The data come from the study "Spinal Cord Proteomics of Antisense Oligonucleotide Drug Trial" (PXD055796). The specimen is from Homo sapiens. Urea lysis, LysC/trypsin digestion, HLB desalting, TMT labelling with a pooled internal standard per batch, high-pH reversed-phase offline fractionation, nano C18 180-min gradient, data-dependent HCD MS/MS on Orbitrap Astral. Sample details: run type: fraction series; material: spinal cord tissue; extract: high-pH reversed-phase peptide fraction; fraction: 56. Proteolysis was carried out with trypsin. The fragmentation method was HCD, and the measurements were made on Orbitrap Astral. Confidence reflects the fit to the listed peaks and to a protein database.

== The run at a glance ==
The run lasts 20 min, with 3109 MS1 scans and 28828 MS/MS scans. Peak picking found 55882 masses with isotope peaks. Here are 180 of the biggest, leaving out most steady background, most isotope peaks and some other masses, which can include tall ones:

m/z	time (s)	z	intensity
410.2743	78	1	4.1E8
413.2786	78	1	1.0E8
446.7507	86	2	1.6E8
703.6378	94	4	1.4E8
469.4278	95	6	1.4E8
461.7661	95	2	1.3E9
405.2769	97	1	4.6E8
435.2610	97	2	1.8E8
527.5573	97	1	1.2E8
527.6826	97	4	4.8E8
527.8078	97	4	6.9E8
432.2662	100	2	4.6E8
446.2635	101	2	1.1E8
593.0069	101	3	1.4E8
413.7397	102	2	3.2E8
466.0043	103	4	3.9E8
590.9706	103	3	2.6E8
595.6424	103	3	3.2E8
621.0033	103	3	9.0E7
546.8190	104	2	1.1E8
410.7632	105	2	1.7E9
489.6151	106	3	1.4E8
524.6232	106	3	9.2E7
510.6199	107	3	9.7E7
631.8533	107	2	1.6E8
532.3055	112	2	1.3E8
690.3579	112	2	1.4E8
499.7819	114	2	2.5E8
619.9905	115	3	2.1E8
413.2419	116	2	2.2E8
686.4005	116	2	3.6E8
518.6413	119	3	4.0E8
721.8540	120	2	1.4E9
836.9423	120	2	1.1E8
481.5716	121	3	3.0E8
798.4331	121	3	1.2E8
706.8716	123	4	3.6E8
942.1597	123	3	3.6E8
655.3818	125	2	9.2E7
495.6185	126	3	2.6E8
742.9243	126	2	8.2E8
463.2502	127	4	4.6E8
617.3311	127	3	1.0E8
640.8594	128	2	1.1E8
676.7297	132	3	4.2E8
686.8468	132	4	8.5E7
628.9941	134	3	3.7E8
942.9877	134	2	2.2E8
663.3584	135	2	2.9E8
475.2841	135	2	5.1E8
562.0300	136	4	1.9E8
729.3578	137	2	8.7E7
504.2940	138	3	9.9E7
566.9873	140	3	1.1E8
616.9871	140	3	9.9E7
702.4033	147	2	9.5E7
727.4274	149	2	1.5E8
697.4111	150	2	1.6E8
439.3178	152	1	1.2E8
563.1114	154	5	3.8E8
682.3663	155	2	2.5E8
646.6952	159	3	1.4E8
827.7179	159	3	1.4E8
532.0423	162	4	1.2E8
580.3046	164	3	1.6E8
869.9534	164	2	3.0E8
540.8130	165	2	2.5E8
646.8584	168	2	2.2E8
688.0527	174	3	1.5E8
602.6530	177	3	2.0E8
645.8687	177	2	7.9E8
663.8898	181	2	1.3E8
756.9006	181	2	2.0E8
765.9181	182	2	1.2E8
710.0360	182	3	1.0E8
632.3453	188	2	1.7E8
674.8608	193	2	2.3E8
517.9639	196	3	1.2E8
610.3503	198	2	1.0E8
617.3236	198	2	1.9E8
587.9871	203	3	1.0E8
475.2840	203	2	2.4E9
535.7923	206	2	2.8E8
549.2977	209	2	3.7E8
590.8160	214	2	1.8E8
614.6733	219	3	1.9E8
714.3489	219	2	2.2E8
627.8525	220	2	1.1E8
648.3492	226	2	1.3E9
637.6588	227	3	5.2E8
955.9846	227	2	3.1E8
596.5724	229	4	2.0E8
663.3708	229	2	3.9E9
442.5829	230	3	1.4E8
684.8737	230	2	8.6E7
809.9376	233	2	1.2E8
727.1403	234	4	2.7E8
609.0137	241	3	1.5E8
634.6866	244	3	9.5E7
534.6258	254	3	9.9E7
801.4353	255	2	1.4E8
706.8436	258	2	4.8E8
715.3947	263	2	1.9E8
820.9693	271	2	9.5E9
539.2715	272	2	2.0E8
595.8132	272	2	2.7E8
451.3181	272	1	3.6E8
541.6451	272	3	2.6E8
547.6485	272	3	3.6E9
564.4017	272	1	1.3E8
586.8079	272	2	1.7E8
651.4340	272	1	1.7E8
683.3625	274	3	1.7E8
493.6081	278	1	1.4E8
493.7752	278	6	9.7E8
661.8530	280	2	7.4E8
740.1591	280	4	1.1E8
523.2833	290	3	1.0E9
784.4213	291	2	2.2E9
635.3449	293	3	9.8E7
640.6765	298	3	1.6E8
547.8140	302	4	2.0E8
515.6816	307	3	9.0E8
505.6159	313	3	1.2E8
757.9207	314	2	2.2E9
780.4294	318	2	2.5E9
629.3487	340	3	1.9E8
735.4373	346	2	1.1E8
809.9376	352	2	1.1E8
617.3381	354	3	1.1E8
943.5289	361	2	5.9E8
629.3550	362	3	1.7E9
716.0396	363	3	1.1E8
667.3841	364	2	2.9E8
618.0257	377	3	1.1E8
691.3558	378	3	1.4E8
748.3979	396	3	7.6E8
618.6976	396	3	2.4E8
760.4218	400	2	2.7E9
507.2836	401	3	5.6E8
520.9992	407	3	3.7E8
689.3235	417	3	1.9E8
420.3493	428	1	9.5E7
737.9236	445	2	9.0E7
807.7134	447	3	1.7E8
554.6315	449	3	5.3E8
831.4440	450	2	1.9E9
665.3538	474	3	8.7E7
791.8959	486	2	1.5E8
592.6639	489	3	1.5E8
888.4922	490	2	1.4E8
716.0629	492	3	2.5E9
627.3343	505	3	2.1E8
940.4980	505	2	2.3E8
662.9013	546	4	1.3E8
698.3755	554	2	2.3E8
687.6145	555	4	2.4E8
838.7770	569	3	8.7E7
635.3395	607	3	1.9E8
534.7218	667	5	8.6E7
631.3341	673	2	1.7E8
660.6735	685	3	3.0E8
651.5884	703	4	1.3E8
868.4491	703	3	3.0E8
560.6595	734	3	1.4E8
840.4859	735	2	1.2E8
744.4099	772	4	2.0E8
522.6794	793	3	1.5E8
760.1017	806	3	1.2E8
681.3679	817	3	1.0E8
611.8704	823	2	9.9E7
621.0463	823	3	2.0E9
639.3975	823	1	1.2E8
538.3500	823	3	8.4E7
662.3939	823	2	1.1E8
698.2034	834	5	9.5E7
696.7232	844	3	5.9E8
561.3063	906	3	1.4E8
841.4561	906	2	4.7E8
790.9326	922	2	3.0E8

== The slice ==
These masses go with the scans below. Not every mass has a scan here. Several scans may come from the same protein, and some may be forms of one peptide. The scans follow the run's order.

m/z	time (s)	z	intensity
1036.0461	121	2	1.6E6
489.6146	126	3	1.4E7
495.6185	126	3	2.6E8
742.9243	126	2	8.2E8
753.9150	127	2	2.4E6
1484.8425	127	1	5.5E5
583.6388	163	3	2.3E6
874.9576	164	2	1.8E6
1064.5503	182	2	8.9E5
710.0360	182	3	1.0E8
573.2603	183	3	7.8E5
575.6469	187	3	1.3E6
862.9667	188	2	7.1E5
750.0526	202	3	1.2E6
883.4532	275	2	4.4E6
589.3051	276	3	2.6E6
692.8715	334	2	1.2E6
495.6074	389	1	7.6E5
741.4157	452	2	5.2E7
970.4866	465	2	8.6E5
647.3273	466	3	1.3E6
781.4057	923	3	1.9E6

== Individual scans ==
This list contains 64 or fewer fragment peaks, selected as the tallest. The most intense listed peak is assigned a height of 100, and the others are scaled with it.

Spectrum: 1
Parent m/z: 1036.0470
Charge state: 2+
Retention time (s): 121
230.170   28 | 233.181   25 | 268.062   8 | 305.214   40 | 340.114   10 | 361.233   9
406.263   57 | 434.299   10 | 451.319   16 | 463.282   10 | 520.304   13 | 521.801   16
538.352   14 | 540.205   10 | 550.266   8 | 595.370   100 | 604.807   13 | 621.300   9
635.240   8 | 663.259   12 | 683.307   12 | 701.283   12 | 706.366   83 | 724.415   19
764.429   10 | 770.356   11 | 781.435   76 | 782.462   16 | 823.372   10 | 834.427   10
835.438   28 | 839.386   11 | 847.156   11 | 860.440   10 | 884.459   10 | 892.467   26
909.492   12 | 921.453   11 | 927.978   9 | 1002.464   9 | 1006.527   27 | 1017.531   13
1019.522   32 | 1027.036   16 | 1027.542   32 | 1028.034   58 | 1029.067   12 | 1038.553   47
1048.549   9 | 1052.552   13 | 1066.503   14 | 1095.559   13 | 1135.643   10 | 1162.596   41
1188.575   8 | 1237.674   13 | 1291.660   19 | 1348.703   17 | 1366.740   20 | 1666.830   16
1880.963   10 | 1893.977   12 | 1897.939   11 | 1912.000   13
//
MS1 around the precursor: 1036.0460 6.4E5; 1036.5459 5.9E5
Proposed sequence: [+304.2071]-TGGADQSLQQGEGSK[+304.2071]
Conf.: high, 99%
Protein: Signal recognition particle 19 kDa protein (SRP19, P09132)
Annotation: 595.370 [y3], 706.366 [b5], 781.435 [y5], 406.263 [b1], 1162.596 [b9], 305.214 [cleaved tag], 1027.542 [precursor-NH3++], 892.467 [y6-NH3], 724.415 [y4], 1348.703 [y10-NH3], 1027.036 [precursor-H2O++], 451.319 [y1], 538.352 [y2], 1237.674 [y9], 520.304 [b3], 909.492 [y6], 921.453 [b7], 463.282 [b2], 834.427 [b6]

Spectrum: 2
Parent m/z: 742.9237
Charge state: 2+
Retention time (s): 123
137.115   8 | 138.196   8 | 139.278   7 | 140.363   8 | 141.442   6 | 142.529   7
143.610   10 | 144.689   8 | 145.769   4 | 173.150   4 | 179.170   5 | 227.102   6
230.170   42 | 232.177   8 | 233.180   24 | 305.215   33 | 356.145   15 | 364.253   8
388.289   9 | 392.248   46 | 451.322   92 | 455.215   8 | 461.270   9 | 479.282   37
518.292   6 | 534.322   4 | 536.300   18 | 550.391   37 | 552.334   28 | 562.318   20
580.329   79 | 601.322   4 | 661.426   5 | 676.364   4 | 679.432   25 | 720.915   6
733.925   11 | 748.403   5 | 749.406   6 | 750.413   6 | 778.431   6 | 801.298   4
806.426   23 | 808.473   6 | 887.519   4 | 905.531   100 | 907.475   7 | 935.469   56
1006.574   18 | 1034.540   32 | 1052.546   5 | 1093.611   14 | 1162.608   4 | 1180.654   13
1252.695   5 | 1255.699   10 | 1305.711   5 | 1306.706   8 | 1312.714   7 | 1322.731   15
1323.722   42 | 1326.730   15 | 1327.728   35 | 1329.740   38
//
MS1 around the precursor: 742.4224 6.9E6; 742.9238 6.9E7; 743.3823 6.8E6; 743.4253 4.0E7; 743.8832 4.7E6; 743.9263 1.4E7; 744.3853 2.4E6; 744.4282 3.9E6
Proposed sequence: [+304.2071]-SSTPEEVK[+304.2071]
Conf.: high, 99%
Protein: Cofilin-1 (CFL1, P23528)
Annotation: 905.531 [y5], 451.322 [y1], 580.329 [b3], 935.469 [b6], 392.248 [b1], 479.282 [b2], 550.391 [y2], 305.215 [cleaved tag], 1034.540 [b7], 552.334 [a3], 679.432 [y3], 806.426 [b5], 562.318 [b3-H2O], 1006.574 [y6], 356.145 [int PEE], 1093.611 [y7], 733.925 [precursor-H2O++], 461.270 [b2-H2O], 455.215 [int PEEV], 364.253 [a1], 907.475 [a6], 778.431 [a5], 227.102 [int PE], 808.473 [y4], 661.426 [y3-H2O], 887.519 [y5-H2O]

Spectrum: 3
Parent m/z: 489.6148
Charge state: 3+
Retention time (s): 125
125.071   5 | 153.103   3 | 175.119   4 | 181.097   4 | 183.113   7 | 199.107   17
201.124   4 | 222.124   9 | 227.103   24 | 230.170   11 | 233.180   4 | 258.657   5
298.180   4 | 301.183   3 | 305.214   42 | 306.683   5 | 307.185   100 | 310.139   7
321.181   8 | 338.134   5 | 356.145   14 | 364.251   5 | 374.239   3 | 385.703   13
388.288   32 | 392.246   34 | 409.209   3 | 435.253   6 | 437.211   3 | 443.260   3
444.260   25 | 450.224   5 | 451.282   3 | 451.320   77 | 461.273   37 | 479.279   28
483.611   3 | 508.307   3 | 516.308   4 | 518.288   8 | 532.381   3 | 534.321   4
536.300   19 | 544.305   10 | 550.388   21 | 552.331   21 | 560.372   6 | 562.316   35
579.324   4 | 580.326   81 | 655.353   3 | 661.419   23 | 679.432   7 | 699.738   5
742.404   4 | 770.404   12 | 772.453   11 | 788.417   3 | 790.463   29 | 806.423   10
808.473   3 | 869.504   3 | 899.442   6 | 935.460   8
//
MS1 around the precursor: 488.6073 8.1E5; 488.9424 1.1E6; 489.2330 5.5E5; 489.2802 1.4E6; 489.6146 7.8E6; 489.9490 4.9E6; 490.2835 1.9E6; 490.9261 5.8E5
Proposed sequence: [+304.2071]-SSTPE[-18.0106]EVK[+304.2071]
Conf.: low, 50%
Close rivals: [+304.2071]-SSTPEE[-18.0106]VK[+304.2071] (low, 40%)
Too few site-determining ions to place the modification firmly.
Protein: Cofilin-1 (CFL1, P23528)
Annotation, taking the likeliest candidate: 580.326 [b3], 451.320 [y1], 305.214 [cleaved tag], 461.273 [b2-H2O], 562.316 [b3-H2O], 392.246 [b1], 790.463 [y4], 479.279 [b2], 444.260 [y5++], 661.419 [y3-H2O], 550.388 [y2], 552.331 [a3], 199.107 [int TP], 770.404 [b5-H2O], 772.453 [y4-H2O], 310.139 [int TPE[-18.0106]], 679.432 [y3], 899.442 [b6-H2O], 435.253 [y5-H2O++], 338.134 [int PE[-18.0106]E], 364.251 [a1], 181.097 [int TP-H2O], 788.417 [b5], 451.282 [a2], 869.504 [y5-H2O], 483.611 [precursor-H2O+++], 532.381 [y2-H2O]

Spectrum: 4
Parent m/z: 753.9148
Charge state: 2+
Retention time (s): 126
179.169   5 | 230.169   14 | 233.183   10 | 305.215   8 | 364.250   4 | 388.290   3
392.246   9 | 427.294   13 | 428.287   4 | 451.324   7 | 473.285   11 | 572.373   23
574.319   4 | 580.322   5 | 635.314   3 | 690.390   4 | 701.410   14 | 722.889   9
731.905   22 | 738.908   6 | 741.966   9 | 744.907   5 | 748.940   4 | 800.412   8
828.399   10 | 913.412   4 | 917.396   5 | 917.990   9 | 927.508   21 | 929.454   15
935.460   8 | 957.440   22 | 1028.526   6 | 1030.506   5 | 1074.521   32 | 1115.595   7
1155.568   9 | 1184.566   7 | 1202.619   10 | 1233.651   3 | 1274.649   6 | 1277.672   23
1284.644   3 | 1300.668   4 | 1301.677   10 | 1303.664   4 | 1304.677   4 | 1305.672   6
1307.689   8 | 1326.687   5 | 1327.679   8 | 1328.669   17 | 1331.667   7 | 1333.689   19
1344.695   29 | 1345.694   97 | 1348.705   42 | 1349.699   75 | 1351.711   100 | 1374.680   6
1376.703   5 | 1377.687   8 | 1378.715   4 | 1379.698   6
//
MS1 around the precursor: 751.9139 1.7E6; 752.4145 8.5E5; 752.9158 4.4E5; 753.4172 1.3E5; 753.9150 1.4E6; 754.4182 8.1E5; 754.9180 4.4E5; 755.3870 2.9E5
Proposed sequence: [+304.2071]-SSTPEEVK[+304.2071] plus a sodium ion in place of a proton (+21.982 Da), site not determined
Conf.: low, 40%
Close rivals: other (low, 60%)
Protein: Cofilin-1 (CFL1, P23528), if the peptide is right
Annotation: 957.440 [b6], 927.508 [y5], 929.454 [a6], 828.399 [b5], 392.246 [b1], 800.412 [a5], 305.215 [cleaved tag], 1115.595 [y7], 451.324 [y1], 744.907 [precursor-H2O++], 580.322 [b3], 364.250 [a1]

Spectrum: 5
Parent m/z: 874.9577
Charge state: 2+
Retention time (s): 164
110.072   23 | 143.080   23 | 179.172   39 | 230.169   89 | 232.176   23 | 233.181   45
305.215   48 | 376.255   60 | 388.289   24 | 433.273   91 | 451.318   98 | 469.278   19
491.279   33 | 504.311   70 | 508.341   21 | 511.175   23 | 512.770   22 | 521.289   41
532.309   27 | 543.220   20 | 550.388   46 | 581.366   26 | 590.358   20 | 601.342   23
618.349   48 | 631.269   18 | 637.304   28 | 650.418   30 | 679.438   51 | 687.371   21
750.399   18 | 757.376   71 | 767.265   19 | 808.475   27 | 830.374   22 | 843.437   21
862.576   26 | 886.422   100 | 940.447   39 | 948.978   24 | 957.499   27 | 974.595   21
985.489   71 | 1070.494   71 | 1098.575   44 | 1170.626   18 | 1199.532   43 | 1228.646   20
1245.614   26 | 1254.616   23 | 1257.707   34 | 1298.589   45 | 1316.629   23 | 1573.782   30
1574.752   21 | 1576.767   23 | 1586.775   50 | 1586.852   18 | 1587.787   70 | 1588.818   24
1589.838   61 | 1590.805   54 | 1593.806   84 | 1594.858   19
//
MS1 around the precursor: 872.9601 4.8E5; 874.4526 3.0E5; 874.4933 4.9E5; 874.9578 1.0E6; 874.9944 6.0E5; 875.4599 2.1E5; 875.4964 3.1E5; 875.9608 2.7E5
Proposed sequence: [+304.2071]-QANC[+57.0215]YEEVK[+304.2071]
Conf.: high, 99%
Protein: Cofilin-1 (CFL1, P23528)
Annotation: 451.318 [y1], 433.273 [b1], 1070.494 [b6], 504.311 [b2], 679.438 [y3], 305.215 [cleaved tag], 618.349 [b3], 550.388 [y2], 1298.589 [b8], 1199.532 [b7], 808.475 [y4], 1245.614 [y7], 1316.629 [y8], 590.358 [a3]

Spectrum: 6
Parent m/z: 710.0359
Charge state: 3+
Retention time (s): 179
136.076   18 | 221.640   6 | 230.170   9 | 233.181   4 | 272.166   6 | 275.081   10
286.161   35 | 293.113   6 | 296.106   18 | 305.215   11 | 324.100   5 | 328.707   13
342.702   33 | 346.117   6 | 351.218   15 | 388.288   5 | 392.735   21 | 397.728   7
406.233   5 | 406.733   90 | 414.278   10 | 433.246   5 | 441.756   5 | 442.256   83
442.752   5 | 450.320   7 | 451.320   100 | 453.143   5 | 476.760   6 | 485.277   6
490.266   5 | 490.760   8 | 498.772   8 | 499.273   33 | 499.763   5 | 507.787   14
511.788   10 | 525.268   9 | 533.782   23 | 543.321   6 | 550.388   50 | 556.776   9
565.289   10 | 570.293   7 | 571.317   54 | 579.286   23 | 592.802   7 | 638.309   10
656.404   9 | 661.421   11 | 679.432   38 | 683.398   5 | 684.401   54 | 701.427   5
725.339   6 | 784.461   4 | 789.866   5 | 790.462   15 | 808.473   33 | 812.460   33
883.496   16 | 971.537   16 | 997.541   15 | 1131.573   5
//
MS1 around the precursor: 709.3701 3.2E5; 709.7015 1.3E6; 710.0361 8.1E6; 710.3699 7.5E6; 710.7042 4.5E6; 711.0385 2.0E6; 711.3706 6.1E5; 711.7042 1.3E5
Compared with scan 5, this peptide measures about 379.19 Da heavier. Recurring here: scan 5's y1, y2, y3 and y4. Shifted by that mass: scan 5's b1 to 812.460 (b4 here), b2 to 883.496 (b5 here), b3 to 997.541 (b6 here).
Proposed sequence: [+304.2071]-HELQANC[+57.0215]YEEVK[+304.2071]
Conf.: high, 99%
Protein: Cofilin-1 (CFL1, P23528)
Annotation: 451.320 [y1], 406.733 [b4++], 442.256 [b5++], 684.401 [b3], 571.317 [b2], 550.388 [y2], 679.432 [y3], 286.161 [b2++], 808.473 [y4], 499.273 [b6++], 812.460 [b4], 342.702 [b3++], 579.286 [b7++], 296.106 [int C[+57.0215]Y-CO], 136.076 [imm. Y], 971.537 [y5], 883.496 [b5], 997.541 [b6], 790.462 [y4-H2O], 305.215 [cleaved tag], 661.421 [y3-H2O], 414.278 [a1], 275.081 [int NC[+57.0215]], 656.404 [a3], 490.760 [b6-NH3++], 397.728 [b4-H2O++], 293.113 [int YE], 221.640 [b1++], 543.321 [a2], 346.117 [int ANC[+57.0215]], 725.339 [b9++], 490.266 [b6-H2O++], 789.866 [b10++], 453.143 [int C[+57.0215]YE], 433.246 [b5-H2O++], 1131.573 [y6], 324.100 [int C[+57.0215]Y], 784.461 [a4]

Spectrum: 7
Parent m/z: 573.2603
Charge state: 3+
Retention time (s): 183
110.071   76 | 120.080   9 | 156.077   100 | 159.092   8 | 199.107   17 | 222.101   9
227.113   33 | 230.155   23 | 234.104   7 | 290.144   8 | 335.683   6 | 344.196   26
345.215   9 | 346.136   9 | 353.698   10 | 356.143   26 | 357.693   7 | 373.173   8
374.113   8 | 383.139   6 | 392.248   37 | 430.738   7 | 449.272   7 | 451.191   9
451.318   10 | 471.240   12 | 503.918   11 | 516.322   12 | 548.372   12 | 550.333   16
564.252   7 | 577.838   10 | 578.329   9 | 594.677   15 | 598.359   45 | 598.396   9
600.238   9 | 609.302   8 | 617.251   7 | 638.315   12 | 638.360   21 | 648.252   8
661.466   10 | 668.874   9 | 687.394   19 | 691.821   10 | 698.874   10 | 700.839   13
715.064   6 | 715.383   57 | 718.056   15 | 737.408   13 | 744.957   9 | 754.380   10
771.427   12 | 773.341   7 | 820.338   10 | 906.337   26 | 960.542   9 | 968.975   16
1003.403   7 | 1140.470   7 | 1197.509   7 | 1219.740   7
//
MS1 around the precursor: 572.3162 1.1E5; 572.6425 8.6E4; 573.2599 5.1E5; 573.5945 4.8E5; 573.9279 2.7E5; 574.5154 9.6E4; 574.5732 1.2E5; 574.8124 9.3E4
Proposed sequence: [+304.2071]-SWHPEEFNC[+57.0215]AH
Conf.: high, 99%
Protein: PDZ and LIM domain protein 5 (PDLIM5, Q96HC4)
Annotation: 156.077 [y1], 110.071 [imm. H], 715.383 [b3], 392.248 [b1], 227.113 [y2], 906.337 [y7], 356.143 [int PEE], 687.394 [a3], 550.333 [a2], 471.240 [b5++], 578.329 [b2], 120.080 [imm. F], 609.302 [b7++], 648.252 [y5], 159.092 [imm. W], 1003.403 [y8], 773.341 [b10-NH3++], 1140.470 [y9]

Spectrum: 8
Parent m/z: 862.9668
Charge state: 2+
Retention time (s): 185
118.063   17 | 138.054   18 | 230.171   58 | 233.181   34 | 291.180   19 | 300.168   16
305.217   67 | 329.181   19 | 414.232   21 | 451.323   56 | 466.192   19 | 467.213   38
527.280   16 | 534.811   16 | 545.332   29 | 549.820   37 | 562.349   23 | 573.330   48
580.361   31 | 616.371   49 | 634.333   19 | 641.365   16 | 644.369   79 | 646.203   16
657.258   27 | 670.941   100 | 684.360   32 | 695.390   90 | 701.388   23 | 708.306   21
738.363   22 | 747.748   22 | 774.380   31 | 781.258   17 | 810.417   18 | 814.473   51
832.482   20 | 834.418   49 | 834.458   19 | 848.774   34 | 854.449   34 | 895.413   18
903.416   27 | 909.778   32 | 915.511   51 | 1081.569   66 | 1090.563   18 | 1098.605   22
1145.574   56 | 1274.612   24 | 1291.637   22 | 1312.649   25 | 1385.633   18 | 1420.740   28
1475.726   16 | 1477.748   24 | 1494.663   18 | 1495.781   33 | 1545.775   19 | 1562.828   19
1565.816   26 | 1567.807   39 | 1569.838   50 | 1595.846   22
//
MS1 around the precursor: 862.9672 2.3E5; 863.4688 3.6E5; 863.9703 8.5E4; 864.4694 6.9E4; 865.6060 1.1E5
Proposed sequence: [+304.2071]-PGNAGLTDDEK[+304.2071]
Conf.: high, 99%
Protein: Enolase-phosphatase E1 (ENOPH1, Q9UHY7)
Annotation: 695.390 [y3], 644.369 [b4], 1081.569 [y7], 1145.574 [b9], 451.323 [y1], 814.473 [b6], 915.511 [b7], 616.371 [a4], 573.330 [b3], 854.449 [precursor-NH3++], 684.360 [b5-NH3], 580.361 [y2], 545.332 [a3], 1274.612 [b10], 701.388 [b5], 562.349 [y2-H2O], 810.417 [y4]

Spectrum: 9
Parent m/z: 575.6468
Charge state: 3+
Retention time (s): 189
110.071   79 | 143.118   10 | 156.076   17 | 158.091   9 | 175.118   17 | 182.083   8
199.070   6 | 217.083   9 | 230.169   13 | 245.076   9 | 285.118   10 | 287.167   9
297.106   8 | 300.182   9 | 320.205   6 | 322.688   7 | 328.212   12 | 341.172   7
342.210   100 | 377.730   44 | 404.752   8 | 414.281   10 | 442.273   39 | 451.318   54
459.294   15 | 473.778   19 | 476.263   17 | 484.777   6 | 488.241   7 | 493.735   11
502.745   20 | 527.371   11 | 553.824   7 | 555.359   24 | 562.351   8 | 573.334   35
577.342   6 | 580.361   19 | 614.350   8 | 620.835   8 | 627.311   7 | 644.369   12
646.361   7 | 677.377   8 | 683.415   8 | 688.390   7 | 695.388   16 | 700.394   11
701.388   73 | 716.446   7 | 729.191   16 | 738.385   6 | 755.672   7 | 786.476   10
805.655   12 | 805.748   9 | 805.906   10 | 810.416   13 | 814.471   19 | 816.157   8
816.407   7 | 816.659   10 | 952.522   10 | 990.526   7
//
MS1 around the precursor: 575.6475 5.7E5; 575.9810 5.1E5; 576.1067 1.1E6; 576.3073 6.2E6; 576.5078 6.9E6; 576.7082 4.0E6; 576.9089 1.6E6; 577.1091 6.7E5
Same neutral mass as scan 8, in a different charge state and at about the same time. Recurring here: scan 8's b3, b4, b5, b6, y1, y2, y3 and y4.
Proposed sequence: [+304.2071]-PGNAGLTDDEK[+304.2071]
Conf.: high, 99%
Protein: Enolase-phosphatase E1 (ENOPH1, Q9UHY7)
Annotation: 701.388 [b5], 451.318 [y1], 573.334 [b3], 580.361 [y2], 814.471 [b6], 695.388 [y3], 459.294 [b2], 810.416 [y4], 644.369 [b4], 786.476 [a6], 677.377 [y3-H2O], 562.351 [y2-H2O]

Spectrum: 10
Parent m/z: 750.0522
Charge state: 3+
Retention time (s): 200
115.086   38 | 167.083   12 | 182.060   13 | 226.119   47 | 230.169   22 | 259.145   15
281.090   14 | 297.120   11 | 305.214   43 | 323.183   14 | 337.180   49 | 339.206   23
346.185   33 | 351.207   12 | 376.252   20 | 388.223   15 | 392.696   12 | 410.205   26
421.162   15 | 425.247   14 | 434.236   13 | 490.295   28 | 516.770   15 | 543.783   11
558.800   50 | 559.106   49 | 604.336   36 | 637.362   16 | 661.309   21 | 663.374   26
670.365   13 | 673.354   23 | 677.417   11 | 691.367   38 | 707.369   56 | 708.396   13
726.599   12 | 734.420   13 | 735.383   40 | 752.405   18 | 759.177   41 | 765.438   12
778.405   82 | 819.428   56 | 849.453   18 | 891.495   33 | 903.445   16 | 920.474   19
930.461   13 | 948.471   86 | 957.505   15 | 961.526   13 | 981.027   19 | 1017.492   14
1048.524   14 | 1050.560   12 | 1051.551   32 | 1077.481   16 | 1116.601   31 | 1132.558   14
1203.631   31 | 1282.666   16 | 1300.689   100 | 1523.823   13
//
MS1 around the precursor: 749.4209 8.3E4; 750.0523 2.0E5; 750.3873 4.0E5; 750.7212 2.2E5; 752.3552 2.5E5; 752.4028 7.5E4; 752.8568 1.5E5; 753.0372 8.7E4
Proposed sequence: [+304.2071]-ANNSQEPSPQLASSVASTR
Conf.: high, 99%
Protein: PDZ and LIM domain protein 5 (PDLIM5, Q96HC4)
Annotation: 1300.689 [y13], 948.471 [b6], 778.405 [y8], 707.369 [y7], 819.428 [b5], 558.800 [y11++], 226.119 [int PQ], 305.214 [cleaved tag], 691.367 [b4], 604.336 [b3], 891.495 [y9], 1116.601 [y11], 1203.631 [y12], 490.295 [b2], 410.205 [int PSPQ], 663.374 [a4], 673.354 [b4-H2O], 339.206 [int PQL], 376.252 [b1], 920.474 [a6], 1282.666 [y13-H2O], 1132.558 [b8], 434.236 [y4], 930.461 [b6-H2O]

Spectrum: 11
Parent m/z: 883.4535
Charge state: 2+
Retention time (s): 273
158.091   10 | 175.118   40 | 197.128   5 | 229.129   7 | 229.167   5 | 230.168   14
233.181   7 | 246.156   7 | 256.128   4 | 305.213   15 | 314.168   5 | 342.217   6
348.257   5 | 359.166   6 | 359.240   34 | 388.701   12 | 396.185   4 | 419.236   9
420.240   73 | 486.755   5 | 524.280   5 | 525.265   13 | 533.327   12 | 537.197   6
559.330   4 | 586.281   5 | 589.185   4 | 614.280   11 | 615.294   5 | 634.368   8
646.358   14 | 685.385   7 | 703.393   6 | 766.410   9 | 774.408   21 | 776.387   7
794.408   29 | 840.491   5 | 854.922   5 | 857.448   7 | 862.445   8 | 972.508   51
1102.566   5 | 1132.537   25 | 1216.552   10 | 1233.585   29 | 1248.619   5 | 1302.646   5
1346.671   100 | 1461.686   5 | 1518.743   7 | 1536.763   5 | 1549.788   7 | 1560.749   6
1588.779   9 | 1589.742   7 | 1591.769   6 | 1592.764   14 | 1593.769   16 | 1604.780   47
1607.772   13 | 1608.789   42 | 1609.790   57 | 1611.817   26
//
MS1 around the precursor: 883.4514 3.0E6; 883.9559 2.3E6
Proposed sequence: [+304.2071]-DLTC[+57.0215]PTGASAELAR
Conf.: high, 99%
Protein: Carnosine synthase 1 (CARNS1, A5YM72)
Annotation: 1346.671 [y13], 420.240 [b1], 972.508 [y10], 175.118 [y1], 359.240 [y3], 1233.585 [y12], 794.408 [b4], 1132.537 [y11], 774.408 [y8], 305.213 [cleaved tag], 646.358 [y6], 533.327 [b2], 158.091 [y1-NH3], 1216.552 [y12-NH3], 766.410 [a4], 634.368 [b3], 246.156 [y2], 229.129 [y2-NH3], 857.448 [y9-H2O], 776.387 [b4-H2O], 342.217 [y3-NH3], 1591.769 [b13], 486.755 [y10++], 1102.566 [b8-H2O], 314.168 [int AEL], 256.128 [int PTG]

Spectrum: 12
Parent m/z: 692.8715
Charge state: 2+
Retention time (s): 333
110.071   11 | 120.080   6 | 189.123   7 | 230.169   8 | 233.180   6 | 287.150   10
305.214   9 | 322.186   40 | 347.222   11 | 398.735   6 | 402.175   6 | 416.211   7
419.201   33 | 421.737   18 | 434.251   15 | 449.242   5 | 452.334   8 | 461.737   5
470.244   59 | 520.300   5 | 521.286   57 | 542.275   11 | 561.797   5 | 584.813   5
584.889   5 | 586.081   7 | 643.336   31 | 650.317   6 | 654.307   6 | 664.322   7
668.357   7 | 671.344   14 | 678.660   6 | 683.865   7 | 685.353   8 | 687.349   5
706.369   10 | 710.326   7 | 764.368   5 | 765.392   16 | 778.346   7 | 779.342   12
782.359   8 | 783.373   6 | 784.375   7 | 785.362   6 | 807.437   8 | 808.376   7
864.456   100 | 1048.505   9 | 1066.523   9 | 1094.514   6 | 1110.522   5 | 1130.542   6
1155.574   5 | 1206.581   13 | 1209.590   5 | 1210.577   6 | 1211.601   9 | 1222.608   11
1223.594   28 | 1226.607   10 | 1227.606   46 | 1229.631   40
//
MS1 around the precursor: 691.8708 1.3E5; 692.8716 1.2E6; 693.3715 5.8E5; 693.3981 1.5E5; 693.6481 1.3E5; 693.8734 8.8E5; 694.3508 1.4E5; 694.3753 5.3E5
Proposed sequence: [+304.2071]-TDFRDGSIAV
Conf.: fairly high, 90%
Protein: 2-hydroxyacyl-CoA lyase 2 (ILVBL, A1L0T0)
Annotation: 864.456 [y8], 470.244 [b5++], 521.286 [b2], 419.201 [int DFR], 542.275 [b7++], 1066.523 [b7-NH3], 305.214 [cleaved tag], 807.437 [b4-NH3], 668.357 [b3], 683.865 [precursor-H2O++], 189.123 [y2], 120.080 [imm. F], 461.737 [b5-NH3++]

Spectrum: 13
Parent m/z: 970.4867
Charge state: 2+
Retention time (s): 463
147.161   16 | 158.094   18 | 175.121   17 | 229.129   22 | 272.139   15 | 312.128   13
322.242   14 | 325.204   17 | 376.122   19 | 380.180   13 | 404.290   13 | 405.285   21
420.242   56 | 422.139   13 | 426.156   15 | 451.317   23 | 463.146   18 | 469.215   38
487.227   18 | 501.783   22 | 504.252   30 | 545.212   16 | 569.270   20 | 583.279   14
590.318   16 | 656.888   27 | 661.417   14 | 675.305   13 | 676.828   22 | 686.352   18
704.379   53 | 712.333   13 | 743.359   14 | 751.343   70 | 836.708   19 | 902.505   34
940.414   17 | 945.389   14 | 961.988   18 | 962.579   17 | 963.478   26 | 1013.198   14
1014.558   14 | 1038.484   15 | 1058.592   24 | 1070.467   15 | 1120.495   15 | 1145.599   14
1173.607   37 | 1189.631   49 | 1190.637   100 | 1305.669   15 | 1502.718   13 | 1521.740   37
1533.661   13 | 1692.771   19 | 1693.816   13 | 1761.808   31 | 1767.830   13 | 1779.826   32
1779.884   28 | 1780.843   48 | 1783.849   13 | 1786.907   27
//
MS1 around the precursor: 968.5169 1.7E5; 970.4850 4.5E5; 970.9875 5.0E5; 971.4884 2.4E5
Proposed sequence: [+304.2071]-DSEDMGVVVSLGTGNR
Conf.: fairly high, 90%
Protein: Double-stranded RNA-specific adenosine deaminase (ADAR, P55265)
Annotation: 751.343 [b4], 420.242 [b1], 704.379 [y7], 1189.631 [y12], 902.505 [y9], 504.252 [y5], 1058.592 [y11], 463.146 [int SEDM], 961.988 [precursor-NH3++], 158.094 [y1-NH3], 686.352 [y7-H2O], 487.227 [y5-NH3], 175.121 [y1], 1038.484 [b7], 272.139 [y2-NH3], 1502.718 [y15-H2O]

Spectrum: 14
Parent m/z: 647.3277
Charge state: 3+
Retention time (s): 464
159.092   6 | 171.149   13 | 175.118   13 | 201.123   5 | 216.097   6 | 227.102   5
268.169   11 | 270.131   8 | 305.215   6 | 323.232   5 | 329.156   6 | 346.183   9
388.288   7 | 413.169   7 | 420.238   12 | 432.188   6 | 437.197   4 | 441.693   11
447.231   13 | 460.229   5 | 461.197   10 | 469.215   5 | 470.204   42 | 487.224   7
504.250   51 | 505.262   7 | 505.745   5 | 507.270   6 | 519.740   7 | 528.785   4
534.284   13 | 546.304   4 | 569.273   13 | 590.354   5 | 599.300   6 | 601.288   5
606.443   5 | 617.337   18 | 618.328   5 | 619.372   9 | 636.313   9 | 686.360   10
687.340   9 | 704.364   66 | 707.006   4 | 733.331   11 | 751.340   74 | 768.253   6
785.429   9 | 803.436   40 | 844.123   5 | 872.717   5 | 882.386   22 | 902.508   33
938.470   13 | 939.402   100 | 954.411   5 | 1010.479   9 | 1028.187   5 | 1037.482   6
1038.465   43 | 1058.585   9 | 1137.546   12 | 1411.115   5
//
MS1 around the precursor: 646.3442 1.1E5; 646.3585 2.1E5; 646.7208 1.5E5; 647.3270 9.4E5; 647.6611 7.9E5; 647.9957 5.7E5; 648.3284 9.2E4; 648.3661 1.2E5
The same neutral mass as scan 13, in a different charge state and at about the same time. Shared peaks include scan 13's b1, b4, b7, y1, y5, y7, y9 and y11.
Proposed sequence: [+304.2071]-DSEDMGVVVSLGTGNR
Conf.: high, 99%
Protein: Double-stranded RNA-specific adenosine deaminase (ADAR, P55265)
Annotation: 939.402 [b6], 751.340 [b4], 704.364 [y7], 504.250 [y5], 1038.465 [b7], 803.436 [y8], 902.508 [y9], 882.386 [b5], 617.337 [y6], 447.231 [y4], 175.118 [y1], 1137.546 [b8], 420.238 [b1], 733.331 [b4-H2O], 686.360 [y7-H2O], 1010.479 [a7], 1058.585 [y11], 687.340 [y7-NH3], 346.183 [y3], 636.313 [b3], 785.429 [y8-H2O], 487.224 [y5-NH3], 216.097 [int GTG], 507.270 [b2], 329.156 [y3-NH3], 305.215 [cleaved tag], 201.123 [int SL]

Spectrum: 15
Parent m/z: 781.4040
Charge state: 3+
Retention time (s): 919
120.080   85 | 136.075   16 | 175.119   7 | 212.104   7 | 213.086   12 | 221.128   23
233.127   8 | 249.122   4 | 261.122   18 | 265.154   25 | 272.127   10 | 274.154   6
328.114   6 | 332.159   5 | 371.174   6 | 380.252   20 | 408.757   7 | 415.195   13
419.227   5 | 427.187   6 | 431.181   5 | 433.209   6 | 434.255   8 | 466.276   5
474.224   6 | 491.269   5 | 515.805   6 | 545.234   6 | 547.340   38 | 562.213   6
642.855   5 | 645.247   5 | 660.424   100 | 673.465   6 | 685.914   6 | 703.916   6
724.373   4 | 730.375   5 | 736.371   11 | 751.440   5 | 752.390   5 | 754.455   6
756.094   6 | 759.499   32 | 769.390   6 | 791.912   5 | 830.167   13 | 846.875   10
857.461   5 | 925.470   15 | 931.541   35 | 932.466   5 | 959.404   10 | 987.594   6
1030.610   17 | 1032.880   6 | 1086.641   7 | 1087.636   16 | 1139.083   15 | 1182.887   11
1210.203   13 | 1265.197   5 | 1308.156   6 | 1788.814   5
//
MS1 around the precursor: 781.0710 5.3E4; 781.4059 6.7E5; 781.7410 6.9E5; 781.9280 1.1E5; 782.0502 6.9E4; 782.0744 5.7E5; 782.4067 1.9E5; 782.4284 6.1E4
Proposed sequence: [+304.2071]-EILVGDVGQTVDDPYATFV
Conf.: fairly high, 90%
Protein: Cofilin-1 (CFL1, P23528)
Annotation: 660.424 [b3], 120.080 [imm. F], 547.340 [b2], 931.541 [b6], 759.499 [b4], 265.154 [y2], 221.128 [int TF-CO], 261.122 [int PY], 1030.610 [b7], 136.075 [imm. Y], 1087.636 [b8], 213.086 [int DP], 233.127 [int PY-CO], 434.255 [b1], 328.114 [int DDP], 433.209 [int PYAT], 332.159 [int PYA], 419.227 [y4-H2O], 249.122 [int TF]

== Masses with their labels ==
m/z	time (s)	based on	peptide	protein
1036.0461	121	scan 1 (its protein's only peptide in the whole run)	[+304.2071]-TGGADQSLQQGEGSK[+304.2071]	SRP19 (rests on one peptide)
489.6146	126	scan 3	[+304.2071]-SSTPE[-18.0106]EVK[+304.2071] (site uncertain)	CFL1
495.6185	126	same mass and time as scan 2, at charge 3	[+304.2071]-SSTPEEVK[+304.2071]	CFL1
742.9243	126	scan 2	[+304.2071]-SSTPEEVK[+304.2071]	CFL1
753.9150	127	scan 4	[+304.2071]-SSTPEEVK[+304.2071] with a sodium ion in place of a proton (+21.982 Da) (unlocalised) (only a guess)	CFL1, if the peptide is right
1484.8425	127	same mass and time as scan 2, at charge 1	[+304.2071]-SSTPEEVK[+304.2071]	CFL1
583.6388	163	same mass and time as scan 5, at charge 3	[+304.2071]-QANC[+57.0215]YEEVK[+304.2071]	CFL1
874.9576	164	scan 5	[+304.2071]-QANC[+57.0215]YEEVK[+304.2071]	CFL1
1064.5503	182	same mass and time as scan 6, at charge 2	[+304.2071]-HELQANC[+57.0215]YEEVK[+304.2071]	CFL1
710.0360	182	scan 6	[+304.2071]-HELQANC[+57.0215]YEEVK[+304.2071]	CFL1
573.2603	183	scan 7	[+304.2071]-SWHPEEFNC[+57.0215]AH	PDLIM5
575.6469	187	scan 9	[+304.2071]-PGNAGLTDDEK[+304.2071]	ENOPH1
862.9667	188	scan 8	[+304.2071]-PGNAGLTDDEK[+304.2071]	ENOPH1
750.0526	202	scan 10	[+304.2071]-ANNSQEPSPQLASSVASTR	PDLIM5
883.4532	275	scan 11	[+304.2071]-DLTC[+57.0215]PTGASAELAR	CARNS1
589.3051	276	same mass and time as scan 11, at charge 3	[+304.2071]-DLTC[+57.0215]PTGASAELAR	CARNS1
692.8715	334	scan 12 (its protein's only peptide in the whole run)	[+304.2071]-TDFRDGSIAV	ILVBL (rests on one peptide)
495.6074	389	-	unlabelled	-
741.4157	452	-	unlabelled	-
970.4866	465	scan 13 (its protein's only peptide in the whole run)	[+304.2071]-DSEDMGVVVSLGTGNR	ADAR (rests on one peptide)
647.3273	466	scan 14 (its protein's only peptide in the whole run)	[+304.2071]-DSEDMGVVVSLGTGNR	ADAR (rests on one peptide)
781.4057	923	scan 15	[+304.2071]-EILVGDVGQTVDDPYATFV	CFL1

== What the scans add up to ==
- Scans 2, 3, 5, 6 and 15: 4 peptides of Cofilin-1 (CFL1, P23528). These scans cover residues 23-30, 54-72 and 133-144 of its 166 residues. Scan 4 may belong here too.
- Scans 7 and 10: 2 peptides of PDZ and LIM domain protein 5 (PDLIM5, Q96HC4). These scans cover residues 306-324 and 438-448 of its 596 residues.